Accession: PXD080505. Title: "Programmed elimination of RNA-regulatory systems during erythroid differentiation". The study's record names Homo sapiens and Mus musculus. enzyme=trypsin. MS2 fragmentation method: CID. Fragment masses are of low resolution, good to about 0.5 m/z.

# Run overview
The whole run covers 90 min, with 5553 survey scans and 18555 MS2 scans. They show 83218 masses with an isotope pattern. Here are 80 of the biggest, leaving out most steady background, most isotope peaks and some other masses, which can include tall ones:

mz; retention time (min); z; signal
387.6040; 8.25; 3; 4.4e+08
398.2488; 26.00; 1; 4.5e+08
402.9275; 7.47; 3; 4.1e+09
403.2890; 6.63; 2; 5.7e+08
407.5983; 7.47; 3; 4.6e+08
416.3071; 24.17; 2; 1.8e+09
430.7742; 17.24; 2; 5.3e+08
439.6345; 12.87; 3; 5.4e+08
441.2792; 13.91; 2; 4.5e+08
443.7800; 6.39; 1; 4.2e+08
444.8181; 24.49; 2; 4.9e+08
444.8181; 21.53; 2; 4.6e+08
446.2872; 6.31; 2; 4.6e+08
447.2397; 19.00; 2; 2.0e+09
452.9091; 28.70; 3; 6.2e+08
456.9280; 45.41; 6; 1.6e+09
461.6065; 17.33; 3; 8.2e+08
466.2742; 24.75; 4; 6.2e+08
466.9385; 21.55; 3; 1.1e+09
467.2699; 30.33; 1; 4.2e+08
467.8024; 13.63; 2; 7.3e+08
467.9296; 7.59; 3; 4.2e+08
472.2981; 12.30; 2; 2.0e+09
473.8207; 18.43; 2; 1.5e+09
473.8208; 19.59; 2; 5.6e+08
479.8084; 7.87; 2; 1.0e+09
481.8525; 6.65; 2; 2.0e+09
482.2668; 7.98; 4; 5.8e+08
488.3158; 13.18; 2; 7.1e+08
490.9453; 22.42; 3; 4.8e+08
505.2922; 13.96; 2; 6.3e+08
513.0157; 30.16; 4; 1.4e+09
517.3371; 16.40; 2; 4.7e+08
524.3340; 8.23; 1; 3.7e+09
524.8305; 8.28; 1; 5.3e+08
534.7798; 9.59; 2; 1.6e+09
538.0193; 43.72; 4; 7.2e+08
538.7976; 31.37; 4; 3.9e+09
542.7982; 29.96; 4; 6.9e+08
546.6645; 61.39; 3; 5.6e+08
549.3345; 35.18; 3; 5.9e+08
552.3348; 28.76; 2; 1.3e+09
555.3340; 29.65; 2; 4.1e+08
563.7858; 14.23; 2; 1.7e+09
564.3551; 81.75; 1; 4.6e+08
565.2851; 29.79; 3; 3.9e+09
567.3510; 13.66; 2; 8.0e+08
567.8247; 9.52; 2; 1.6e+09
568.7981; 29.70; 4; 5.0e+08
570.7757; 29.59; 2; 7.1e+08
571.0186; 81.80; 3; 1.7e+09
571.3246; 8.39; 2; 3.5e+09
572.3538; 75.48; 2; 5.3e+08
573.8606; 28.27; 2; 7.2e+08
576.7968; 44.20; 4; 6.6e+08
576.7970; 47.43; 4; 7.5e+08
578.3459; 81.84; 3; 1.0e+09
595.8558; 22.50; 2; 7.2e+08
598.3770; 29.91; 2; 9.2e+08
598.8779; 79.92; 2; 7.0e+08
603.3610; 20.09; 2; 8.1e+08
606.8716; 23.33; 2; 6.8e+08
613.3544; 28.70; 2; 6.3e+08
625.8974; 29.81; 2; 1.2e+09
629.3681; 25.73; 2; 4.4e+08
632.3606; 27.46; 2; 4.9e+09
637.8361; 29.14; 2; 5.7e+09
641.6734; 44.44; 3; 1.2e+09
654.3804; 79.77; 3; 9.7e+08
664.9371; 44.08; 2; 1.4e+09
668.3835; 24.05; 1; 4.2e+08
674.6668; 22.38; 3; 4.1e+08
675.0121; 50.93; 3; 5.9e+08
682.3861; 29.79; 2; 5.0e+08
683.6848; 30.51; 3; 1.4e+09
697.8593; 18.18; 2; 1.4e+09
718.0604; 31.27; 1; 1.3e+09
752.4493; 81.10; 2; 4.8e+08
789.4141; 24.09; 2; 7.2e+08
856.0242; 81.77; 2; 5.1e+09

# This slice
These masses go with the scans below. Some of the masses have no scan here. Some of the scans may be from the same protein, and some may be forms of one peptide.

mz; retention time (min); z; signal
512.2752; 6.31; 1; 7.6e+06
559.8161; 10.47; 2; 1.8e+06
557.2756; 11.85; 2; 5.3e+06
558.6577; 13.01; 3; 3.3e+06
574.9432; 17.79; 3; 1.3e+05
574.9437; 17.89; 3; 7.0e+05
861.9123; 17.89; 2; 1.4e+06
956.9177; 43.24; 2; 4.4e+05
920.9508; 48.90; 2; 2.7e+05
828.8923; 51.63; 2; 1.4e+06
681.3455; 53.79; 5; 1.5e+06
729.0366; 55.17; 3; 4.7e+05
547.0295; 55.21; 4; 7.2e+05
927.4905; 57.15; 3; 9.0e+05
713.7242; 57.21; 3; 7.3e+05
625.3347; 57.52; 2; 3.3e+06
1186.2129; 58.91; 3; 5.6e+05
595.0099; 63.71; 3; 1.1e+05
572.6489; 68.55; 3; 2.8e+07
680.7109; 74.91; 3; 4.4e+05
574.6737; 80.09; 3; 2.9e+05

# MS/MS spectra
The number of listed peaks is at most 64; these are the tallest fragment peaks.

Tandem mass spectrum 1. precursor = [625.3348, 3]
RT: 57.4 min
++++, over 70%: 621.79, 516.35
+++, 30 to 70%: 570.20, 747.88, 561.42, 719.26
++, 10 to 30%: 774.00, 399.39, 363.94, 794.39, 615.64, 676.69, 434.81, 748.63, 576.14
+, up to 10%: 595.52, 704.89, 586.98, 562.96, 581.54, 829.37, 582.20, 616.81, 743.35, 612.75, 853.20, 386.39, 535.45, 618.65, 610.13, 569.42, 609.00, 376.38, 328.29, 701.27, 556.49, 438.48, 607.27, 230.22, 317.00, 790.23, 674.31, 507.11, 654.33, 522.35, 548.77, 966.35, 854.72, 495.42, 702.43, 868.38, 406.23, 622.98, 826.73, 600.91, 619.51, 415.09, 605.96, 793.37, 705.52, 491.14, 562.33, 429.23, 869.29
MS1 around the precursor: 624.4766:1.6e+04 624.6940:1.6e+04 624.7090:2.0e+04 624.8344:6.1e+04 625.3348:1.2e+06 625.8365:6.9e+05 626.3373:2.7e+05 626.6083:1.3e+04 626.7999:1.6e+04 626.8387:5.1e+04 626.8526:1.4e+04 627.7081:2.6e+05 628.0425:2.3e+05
Fragment matches: nothing assigned
Candidates: unknown

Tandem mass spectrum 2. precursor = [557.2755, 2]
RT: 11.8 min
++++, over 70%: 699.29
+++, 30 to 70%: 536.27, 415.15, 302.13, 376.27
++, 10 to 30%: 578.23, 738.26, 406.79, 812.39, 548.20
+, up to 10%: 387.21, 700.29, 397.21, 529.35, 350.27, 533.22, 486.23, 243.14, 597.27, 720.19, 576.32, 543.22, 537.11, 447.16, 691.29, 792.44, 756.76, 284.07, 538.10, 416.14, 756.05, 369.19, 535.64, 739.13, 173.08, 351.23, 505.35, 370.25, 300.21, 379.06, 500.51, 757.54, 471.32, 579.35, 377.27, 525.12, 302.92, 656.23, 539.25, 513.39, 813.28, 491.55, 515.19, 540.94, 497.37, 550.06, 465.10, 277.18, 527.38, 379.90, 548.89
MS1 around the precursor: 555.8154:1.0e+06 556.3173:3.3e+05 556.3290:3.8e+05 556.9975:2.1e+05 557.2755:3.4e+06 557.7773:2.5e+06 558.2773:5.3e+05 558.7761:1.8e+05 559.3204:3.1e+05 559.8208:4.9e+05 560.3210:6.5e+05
Fragment matches: 376.27 [y1]; 536.27 [y2]; 699.29 [y3]; 812.39 [y4]; 406.79 [y4++]; 302.13 [b3]; 415.15 [b4]; 578.23 [b5]; 738.26 [b6]; 284.07 [b3-H2O]; 397.21 [b4-H2O]; 720.19 [b6-H2O]; 387.21 [a4]; 548.20 [precursor-H2O++]; 377.27 [y1 13C]; 416.14 [b4 13C]; 537.11 [y2 13C]; 579.35 [b5 13C]; 700.29 [y3 13C]; 739.13 [b6 13C]; 813.28 [y4 13C]
Candidates:
- DGEIYC(cam)K(tmt) - very likely, 95%
From: Cysteine and glycine-rich protein 1 (Csrp1, P97315) (or a close relative)

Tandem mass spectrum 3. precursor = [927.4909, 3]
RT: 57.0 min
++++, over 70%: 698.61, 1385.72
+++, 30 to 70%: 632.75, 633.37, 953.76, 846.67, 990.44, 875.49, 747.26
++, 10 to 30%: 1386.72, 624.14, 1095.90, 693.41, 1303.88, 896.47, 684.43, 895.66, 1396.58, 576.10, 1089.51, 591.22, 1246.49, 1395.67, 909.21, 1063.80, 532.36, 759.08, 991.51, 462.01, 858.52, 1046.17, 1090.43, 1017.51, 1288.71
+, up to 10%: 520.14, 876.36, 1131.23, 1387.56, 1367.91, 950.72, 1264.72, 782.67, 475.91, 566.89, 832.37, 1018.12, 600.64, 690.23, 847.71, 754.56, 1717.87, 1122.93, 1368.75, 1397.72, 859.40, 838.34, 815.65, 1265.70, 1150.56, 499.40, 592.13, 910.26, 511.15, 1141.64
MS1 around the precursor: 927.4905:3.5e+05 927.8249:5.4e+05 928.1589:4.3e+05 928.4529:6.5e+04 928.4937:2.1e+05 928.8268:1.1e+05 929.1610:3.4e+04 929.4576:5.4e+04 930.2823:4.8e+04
Fragment matches: 520.14 [y4]; 591.22 [y5]; 690.23 [y6]; 747.26 [y7]; 875.49 [y8]; 990.44 [y9]; 1089.51 [y10]; 1288.71 [y12]; 1385.72 [y13]; 693.41 [y13++]; 759.08 [y14++]; 1717.87 [y16]; 1141.64 [y22++]; 499.40 [b2]; 754.56 [b5]; 950.72 [b7]; 475.91 [b7++]; 1063.80 [b8]; 532.36 [b8++]; 1150.56 [b9]; 576.10 [b9++]; 1264.72 [b10]; 632.75 [b10++]; 1395.67 [b11]; 698.61 [b11++]; 782.67 [b13++]; 846.67 [b14++]; 896.47 [b15++]; 953.76 [b16++]; 1017.51 [b17++]; 1046.17 [b18++]; 1095.90 [b19++]; 1131.23 [b20++]; 1246.49 [b22++]; 1303.88 [b23++]; 858.52 [y8-NH3]; 684.43 [y13-H2O++]; 592.13 [y5 13C]; 876.36 [y8 13C]; 991.51 [y9 13C]; 1090.43 [y10 13C]; 1265.70 [b10 13C]; 1386.72 [y13 13C]
Candidates:
- (tmt)-RLPASPVISNMPAQVDQGVATEDR - near certain, 99%
From: SH3 domain-binding protein 1 (Sh3bp1, P55194)

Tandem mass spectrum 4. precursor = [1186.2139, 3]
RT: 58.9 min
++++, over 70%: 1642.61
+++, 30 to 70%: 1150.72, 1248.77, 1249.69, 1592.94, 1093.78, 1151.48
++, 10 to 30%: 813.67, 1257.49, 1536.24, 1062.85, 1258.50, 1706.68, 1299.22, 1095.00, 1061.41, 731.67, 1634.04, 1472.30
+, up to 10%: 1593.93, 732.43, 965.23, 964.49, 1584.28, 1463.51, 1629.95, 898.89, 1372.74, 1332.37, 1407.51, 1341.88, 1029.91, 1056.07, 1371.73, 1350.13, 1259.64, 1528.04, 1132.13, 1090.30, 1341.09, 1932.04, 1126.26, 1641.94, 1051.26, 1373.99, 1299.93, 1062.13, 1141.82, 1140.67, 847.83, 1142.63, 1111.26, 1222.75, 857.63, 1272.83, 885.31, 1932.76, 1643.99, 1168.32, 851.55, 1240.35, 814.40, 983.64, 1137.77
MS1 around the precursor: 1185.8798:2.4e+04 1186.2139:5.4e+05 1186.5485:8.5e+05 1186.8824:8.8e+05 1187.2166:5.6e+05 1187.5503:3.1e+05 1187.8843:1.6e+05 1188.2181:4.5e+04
Fragment matches: 1061.41 [y9]; 1257.49 [y11]; 1371.73 [y12]; 1629.95 [y14]; 1932.04 [y17]; 851.55 [b6]; 731.67 [b11++]; 813.67 [b12++]; 1093.78 [b17++]; 1150.72 [b18++]; 1248.77 [b20++]; 1299.22 [b21++]; 1641.94 [b27++]; 964.49 [b15++ or b7-H2O]; 1258.50 [y11 13C]
Candidates:
- (tmt)-GSSYQVMDHLDYSTNEENPVTTDEQIVQQ - very likely, 90%
From: Signal peptide peptidase-like 2A (Sppl2a, Q9JJF9)

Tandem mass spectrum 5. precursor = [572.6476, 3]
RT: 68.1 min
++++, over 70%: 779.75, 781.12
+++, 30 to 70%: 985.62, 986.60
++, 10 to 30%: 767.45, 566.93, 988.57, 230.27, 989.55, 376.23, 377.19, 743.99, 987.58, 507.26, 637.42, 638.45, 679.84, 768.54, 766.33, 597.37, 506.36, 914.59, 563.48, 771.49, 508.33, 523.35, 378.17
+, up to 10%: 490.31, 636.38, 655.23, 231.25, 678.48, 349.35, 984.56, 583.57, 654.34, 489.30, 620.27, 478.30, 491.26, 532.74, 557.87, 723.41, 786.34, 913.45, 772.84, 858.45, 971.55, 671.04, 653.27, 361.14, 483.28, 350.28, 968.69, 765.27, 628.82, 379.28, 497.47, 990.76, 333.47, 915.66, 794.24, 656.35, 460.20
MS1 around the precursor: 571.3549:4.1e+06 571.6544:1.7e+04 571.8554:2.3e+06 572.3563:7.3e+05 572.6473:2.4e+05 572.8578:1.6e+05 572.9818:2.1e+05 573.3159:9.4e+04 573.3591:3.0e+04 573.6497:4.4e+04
Fragment matches: nothing assigned
Candidates: unidentified

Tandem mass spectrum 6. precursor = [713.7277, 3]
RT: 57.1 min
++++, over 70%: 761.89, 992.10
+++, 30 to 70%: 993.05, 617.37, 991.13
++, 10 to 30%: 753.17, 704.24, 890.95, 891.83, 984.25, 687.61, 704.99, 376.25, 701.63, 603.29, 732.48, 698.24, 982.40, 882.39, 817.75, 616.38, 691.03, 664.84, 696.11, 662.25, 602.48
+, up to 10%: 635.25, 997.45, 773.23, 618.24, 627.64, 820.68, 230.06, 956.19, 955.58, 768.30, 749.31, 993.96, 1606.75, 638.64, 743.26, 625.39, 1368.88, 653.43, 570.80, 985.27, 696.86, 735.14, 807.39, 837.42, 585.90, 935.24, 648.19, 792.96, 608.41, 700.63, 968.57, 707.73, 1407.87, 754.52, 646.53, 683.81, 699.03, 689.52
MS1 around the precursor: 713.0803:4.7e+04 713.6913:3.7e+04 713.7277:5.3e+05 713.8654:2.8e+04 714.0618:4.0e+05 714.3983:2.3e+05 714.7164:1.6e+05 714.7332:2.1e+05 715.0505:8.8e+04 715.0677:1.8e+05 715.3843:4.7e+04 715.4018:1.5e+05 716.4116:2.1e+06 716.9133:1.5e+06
Fragment matches: 376.25 [y1]; 617.37 [y3]; 732.48 [y4]; 603.29 [y6++]; 696.11 [y7++]; 817.75 [y9++]; 890.95 [y10++]; 635.25 [b3]; 749.31 [b4]; 935.24 [b5]; 1407.87 [b7]; 704.24 [b7++]; 761.89 [b8++]; 882.39 [b10++]; 753.17 [y8++ or b8-H2O++]; 707.73 [precursor-H2O+++]; 618.24 [y3 13C]
Candidates:
- (tmt)-EFENWK(tmt)DDLQK(tmt) - near certain, 99%
From: Tripartite motif-containing 12C (Trim12c, D3Z3L3)

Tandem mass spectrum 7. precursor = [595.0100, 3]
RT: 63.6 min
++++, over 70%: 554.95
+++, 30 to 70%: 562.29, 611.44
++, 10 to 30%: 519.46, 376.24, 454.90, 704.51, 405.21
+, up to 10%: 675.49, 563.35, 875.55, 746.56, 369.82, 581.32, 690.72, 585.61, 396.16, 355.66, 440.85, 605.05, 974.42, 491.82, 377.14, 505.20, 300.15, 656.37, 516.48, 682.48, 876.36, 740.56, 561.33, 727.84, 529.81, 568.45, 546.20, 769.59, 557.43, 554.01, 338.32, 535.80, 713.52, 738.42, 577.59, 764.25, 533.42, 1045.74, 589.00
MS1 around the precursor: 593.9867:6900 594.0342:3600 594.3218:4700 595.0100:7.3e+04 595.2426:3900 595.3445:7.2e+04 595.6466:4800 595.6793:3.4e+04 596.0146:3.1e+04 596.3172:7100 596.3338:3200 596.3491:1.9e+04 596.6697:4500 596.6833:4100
Fragment matches: 376.24 [y1]; 562.29 [y2]; 675.49 [y3]; 746.56 [y4]; 875.55 [y5]; 974.42 [y6]; 369.82 [b4++]; 405.21 [b5++]; 454.90 [b6++]; 519.46 [b7++]; 554.95 [b8++]; 611.44 [b9++]; 704.51 [b10++]; 396.16 [b5-H2O++]; 377.14 [y1 13C]; 563.35 [y2 13C]; 876.36 [y5 13C]
Candidates:
- (tmt)-LEEHAVEALWK(tmt) - near certain, 99%
From: Tuberin (Tsc2, Q61037)

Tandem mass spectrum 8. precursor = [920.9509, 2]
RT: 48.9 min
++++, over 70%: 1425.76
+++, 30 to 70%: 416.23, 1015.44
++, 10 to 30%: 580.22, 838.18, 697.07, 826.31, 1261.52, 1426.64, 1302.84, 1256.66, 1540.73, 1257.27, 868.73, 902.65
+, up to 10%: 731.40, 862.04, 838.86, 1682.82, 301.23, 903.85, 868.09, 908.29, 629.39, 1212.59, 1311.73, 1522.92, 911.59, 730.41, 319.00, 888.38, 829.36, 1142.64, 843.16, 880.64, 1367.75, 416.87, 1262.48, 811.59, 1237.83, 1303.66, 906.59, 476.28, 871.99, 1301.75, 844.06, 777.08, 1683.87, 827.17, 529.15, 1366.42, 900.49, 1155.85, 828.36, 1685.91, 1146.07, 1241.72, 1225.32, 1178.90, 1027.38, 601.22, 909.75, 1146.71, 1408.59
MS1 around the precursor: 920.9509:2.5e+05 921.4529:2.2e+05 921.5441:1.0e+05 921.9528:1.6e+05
Fragment matches: 580.22 [y4]; 826.31 [y6]; 1212.59 [y10]; 1311.73 [y11]; 1425.76 [y13]; 1540.73 [y14]; 301.23 [b1]; 416.23 [b2]; 629.39 [b5]; 730.41 [b6]; 829.36 [b7]; 900.49 [b8]; 1015.44 [b9]; 1146.71 [b10]; 1261.52 [b11]; 1408.59 [y13-NH3]; 811.59 [b7-H2O]; 601.22 [a5]; 827.17 [y6 13C]; 1262.48 [b11 13C]; 1426.64 [y13 13C]
Candidates:
- (tmt)-AN(deam)GGVTVADMDYIER - near certain, 98%
From: Ubiquitin-like modifier-activating enzyme 7 (Uba7, Q9DBK7)

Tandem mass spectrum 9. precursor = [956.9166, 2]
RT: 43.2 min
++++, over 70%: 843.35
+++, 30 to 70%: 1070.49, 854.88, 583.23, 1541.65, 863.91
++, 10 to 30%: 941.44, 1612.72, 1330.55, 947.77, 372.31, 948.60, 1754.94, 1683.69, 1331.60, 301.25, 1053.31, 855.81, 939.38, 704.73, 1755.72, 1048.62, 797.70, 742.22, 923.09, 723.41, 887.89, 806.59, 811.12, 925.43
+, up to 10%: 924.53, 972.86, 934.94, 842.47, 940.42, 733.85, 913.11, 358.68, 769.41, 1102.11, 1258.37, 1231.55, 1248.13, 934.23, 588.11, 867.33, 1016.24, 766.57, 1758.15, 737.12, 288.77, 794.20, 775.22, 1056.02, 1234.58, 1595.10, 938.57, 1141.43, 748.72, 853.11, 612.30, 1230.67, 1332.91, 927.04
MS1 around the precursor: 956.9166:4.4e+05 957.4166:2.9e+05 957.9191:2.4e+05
Fragment matches: nothing assigned
Candidates: none found

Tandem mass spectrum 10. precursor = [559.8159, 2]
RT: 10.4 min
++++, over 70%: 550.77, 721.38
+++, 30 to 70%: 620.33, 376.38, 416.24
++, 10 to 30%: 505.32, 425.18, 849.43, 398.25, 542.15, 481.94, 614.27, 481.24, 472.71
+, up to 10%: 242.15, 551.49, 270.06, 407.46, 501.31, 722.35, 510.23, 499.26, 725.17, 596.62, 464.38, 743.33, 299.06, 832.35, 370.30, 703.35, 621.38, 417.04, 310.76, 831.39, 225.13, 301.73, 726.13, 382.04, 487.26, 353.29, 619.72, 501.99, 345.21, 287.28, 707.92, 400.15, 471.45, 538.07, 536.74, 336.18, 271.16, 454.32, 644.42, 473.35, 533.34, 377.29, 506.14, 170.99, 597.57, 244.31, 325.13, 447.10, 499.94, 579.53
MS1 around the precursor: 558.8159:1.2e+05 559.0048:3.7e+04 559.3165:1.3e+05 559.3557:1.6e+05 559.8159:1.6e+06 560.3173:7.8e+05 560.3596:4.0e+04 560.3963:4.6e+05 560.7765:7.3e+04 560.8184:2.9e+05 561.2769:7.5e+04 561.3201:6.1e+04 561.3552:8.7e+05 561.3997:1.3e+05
Fragment matches: 376.38 [y1]; 505.32 [y2]; 620.33 [y3]; 721.38 [y4]; 849.43 [y5]; 425.18 [y5++]; 481.94 [y6++]; 510.23 [y7++]; 270.06 [b3]; 398.25 [b4]; 499.26 [b5]; 614.27 [b6]; 743.33 [b7]; 487.26 [y2-H2O]; 703.35 [y4-H2O]; 831.39 [y5-H2O]; 832.35 [y5-NH3]; 416.24 [y5-H2O++]; 472.71 [y6-H2O++]; 481.24 [b5-H2O]; 242.15 [a3]; 550.77 [precursor-H2O++]; 377.29 [y1 13C]; 506.14 [y2 13C]; 621.38 [y3 13C]; 722.35 [y4 13C]
Candidates:
- VGIQTDEK(tmt) - near certain, 99%
From: Glutathione reductase, mitochondrial (Gsr, P47791)

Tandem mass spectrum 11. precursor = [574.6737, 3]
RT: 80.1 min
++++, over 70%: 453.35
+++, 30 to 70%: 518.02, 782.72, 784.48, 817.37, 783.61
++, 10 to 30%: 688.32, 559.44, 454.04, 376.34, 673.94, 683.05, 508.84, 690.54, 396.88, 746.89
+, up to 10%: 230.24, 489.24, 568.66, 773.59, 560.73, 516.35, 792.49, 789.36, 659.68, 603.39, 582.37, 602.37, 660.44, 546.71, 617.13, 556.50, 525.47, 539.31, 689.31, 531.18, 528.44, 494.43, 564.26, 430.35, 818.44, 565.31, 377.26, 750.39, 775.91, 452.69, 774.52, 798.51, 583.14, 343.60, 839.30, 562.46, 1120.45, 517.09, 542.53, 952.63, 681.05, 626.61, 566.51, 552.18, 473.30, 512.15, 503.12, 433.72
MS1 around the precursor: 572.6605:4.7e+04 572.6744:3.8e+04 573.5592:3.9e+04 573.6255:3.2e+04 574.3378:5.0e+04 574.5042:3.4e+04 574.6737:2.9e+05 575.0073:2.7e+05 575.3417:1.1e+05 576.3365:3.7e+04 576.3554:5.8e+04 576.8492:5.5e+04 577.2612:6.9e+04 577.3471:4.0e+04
Fragment matches: nothing assigned
Candidates: no peptide assigned

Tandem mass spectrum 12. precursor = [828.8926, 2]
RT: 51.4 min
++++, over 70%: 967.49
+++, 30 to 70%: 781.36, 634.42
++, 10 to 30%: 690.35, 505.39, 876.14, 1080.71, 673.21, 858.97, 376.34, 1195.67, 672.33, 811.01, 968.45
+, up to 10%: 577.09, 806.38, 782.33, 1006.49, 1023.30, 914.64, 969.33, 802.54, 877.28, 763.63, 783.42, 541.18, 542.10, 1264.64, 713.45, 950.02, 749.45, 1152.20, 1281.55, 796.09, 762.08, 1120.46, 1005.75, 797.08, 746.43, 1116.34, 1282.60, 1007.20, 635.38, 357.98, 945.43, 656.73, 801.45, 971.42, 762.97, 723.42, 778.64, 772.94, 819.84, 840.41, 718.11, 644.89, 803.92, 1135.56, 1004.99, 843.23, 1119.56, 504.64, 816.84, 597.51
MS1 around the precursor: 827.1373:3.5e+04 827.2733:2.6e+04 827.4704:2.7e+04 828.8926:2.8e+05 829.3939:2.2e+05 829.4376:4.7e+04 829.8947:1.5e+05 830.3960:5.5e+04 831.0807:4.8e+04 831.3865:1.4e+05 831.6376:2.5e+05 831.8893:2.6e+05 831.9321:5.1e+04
Fragment matches: 376.34 [y1]; 505.39 [y2]; 634.42 [y3]; 781.36 [y4]; 967.49 [y5]; 1080.71 [y6]; 1195.67 [y7]; 577.09 [b5]; 690.35 [b6]; 876.14 [b7]; 1281.55 [b10]; 672.33 [b6-H2O]; 673.21 [b6-NH3]; 1006.49 [b8-NH3]; 1135.56 [b9-NH3]; 635.38 [y3 13C]; 782.33 [y4 13C]; 877.28 [b7 13C]; 968.45 [y5 13C]
Candidates:
- MNESDIWFEEK(tmt) - near certain, 99%
From: Sorting nexin-1 (Snx1, Q9WV80)

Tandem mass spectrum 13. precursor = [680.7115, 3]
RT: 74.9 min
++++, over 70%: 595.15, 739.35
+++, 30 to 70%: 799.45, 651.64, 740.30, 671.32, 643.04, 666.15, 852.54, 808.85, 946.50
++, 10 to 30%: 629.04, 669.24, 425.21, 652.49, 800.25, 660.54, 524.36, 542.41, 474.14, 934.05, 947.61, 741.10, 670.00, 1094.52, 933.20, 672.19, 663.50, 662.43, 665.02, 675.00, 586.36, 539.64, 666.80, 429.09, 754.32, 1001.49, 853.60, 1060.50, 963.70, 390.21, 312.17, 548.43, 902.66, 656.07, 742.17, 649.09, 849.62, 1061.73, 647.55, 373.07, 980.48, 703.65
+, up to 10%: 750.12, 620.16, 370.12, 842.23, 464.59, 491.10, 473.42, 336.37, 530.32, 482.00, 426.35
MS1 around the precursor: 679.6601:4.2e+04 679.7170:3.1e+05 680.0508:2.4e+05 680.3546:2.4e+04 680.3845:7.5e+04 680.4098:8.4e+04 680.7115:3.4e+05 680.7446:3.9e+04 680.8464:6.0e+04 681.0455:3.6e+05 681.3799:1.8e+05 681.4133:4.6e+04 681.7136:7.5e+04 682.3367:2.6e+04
Fragment matches: 312.17 [y2]; 425.21 [y3]; 524.36 [y4]; 739.35 [y6]; 852.54 [y7]; 980.48 [y8]; 491.10 [y8++]; 1094.52 [y9]; 842.23 [y14++]; 542.41 [b3]; 671.32 [b4]; 799.45 [b5]; 946.50 [b6]; 1060.50 [b7]; 595.15 [b8++]; 651.64 [b9++]; 808.85 [b12++]; 750.12 [y12++ or b11-H2O++]; 675.00 [precursor-H2O+++]; 426.35 [y3 13C]; 672.19 [b4 13C]; 740.30 [y6 13C]; 800.25 [b5 13C]; 853.60 [y7 13C]; 947.61 [b6 13C]
Candidates:
- (tmt)-QALEQFNQLSQVLHR - near certain, 99%
From: Anaphase-promoting complex subunit 2 (Anapc2, Q8BZQ7)

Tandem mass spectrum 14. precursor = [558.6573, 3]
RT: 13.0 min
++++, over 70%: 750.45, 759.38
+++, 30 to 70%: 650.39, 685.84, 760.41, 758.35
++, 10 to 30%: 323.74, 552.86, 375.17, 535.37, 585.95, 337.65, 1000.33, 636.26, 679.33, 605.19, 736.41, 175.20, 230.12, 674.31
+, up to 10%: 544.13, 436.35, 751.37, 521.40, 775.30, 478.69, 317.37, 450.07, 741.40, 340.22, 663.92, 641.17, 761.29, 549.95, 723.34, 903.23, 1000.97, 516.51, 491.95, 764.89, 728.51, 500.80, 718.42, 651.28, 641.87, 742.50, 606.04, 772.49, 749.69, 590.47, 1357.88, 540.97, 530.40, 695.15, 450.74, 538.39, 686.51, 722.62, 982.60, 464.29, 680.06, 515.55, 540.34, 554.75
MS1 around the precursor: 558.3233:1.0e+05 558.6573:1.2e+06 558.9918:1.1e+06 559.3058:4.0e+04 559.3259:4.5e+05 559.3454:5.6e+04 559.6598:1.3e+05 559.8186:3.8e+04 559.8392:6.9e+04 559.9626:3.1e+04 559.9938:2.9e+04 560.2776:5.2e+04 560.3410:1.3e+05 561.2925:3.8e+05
Fragment matches: 175.20 [y1]; 375.17 [y3]; 605.19 [y5]; 718.42 [y6]; 775.30 [y7]; 903.23 [y8]; 1000.33 [y9]; 500.80 [y9++]; 679.33 [y10++]; 674.31 [b2]; 337.65 [b2++]; 478.69 [b5++]; 535.37 [b6++]; 585.95 [b7++]; 650.39 [b8++]; 685.84 [b9++]; 750.45 [b10++]; 552.86 [precursor-H2O+++]; 606.04 [y5 13C]
Candidates:
- (tmt)-SK(tmt)PQGLTEAER - near certain, 99%
From: Nuclear factor NF-kappa-B p100 subunit (Nfkb2, Q9WTK5)

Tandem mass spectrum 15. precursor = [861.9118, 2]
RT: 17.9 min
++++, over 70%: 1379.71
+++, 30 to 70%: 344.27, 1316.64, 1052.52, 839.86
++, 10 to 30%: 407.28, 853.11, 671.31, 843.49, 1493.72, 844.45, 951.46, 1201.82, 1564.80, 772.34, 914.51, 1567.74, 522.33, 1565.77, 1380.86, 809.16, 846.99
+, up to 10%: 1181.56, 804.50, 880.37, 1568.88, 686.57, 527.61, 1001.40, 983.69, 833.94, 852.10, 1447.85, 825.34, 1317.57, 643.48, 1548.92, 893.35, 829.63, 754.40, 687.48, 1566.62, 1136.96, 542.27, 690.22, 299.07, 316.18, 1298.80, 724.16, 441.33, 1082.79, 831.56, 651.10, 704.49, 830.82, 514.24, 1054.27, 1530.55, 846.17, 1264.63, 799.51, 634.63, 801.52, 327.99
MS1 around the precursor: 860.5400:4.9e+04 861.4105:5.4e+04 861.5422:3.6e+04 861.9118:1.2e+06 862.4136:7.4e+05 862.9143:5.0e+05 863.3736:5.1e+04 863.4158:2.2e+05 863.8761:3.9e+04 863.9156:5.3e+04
Fragment matches: 407.28 [y3]; 522.33 [y4]; 880.37 [y8]; 951.46 [y9]; 1052.52 [y10]; 1181.56 [y11]; 1379.71 [y13]; 344.27 [b1]; 441.33 [b2]; 542.27 [b3]; 671.31 [b4]; 772.34 [b5]; 843.49 [b6]; 914.51 [b7]; 1201.82 [b10]; 1316.64 [b11]; 704.49 [y6-H2O]; 1264.63 [y12-H2O]; 754.40 [b5-H2O]; 825.34 [b6-H2O]; 316.18 [a1]; 514.24 [a3]; 643.48 [a4]; 853.11 [precursor-H2O++]; 1317.57 [b11 13C]; 1380.86 [y13 13C]
Candidates:
- (tmt)-NPTETAASAEDMTR - near certain, 99%
From: SH3 domain-binding protein 1 (Sh3bp1, P55194)

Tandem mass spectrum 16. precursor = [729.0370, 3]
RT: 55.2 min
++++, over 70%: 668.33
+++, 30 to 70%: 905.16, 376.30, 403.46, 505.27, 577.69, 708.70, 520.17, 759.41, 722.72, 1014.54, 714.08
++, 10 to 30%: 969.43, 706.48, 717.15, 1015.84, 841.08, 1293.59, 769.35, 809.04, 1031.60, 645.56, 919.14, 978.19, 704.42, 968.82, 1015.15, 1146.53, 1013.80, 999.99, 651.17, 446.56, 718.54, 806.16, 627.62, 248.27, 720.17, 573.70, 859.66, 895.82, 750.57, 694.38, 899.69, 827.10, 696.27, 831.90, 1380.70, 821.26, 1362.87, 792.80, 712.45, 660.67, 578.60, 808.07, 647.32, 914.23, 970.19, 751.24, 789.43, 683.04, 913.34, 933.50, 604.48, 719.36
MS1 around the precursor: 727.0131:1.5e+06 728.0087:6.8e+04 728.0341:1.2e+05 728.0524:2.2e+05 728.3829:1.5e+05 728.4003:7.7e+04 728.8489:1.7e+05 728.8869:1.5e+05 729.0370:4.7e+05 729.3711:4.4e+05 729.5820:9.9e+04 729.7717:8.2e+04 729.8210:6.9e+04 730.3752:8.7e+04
Fragment matches: 376.30 [y1]; 505.27 [y2]; 668.33 [y3]; 403.46 [y4++]; 520.17 [y6++]; 577.69 [y7++]; 708.70 [y9++]; 809.04 [y11++]; 859.66 [y12++]; 769.35 [b5]; 1031.60 [b7]; 1146.53 [b8]; 573.70 [b8++]; 1293.59 [b9]; 647.32 [b9++]; 1380.70 [b10]; 759.41 [b11++]; 841.08 [b12++]; 905.16 [b13++]; 750.57 [b11-H2O++]; 831.90 [b12-H2O++]
Candidates:
- (tmt)-HTTSIFDDFSHYEK(tmt) - near certain, 99%
From: YTH domain-containing family protein 2 (Ythdf2, Q91YT7) (or a close relative)

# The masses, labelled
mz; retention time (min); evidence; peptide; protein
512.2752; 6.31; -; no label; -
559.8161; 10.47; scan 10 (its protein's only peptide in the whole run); VGIQTDEK(tmt); Gsr (rests on one peptide)
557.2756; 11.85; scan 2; DGEIYC(cam)K(tmt); Csrp1 (or a close relative)
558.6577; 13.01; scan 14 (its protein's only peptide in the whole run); (tmt)-SK(tmt)PQGLTEAER; Nfkb2 (rests on one peptide)
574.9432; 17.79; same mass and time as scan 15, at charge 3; (tmt)-NPTETAASAEDMTR; Sh3bp1
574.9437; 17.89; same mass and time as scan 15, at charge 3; (tmt)-NPTETAASAEDMTR; Sh3bp1
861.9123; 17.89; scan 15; (tmt)-NPTETAASAEDMTR; Sh3bp1
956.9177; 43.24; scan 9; no label; -
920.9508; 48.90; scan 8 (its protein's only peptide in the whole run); (tmt)-AN(deam)GGVTVADMDYIER; Uba7 (rests on one peptide)
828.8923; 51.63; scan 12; MNESDIWFEEK(tmt); Snx1
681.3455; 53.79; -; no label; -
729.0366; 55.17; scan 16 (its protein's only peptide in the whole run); (tmt)-HTTSIFDDFSHYEK(tmt); Ythdf2 (or a close relative) (rests on one peptide)
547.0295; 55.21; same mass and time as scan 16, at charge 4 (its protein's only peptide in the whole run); (tmt)-HTTSIFDDFSHYEK(tmt); Ythdf2 (or a close relative) (rests on one peptide)
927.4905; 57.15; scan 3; (tmt)-RLPASPVISNMPAQVDQGVATEDR; Sh3bp1
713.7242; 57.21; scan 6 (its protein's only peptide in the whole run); (tmt)-EFENWK(tmt)DDLQK(tmt); Trim12c (rests on one peptide)
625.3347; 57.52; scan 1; no label; -
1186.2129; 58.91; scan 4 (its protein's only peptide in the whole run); (tmt)-GSSYQVMDHLDYSTNEENPVTTDEQIVQQ; Sppl2a (rests on one peptide)
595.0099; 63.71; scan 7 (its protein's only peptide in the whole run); (tmt)-LEEHAVEALWK(tmt); Tsc2 (rests on one peptide)
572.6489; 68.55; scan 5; no label; -
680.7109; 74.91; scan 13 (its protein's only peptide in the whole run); (tmt)-QALEQFNQLSQVLHR; Anapc2 (rests on one peptide)
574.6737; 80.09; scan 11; no label; -

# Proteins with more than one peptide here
- Scans 3 and 15: 2 peptides of SH3 domain-binding protein 1 (Sh3bp1, P55194). These scans cover residues 541-554 and 628-651 of its 680 residues.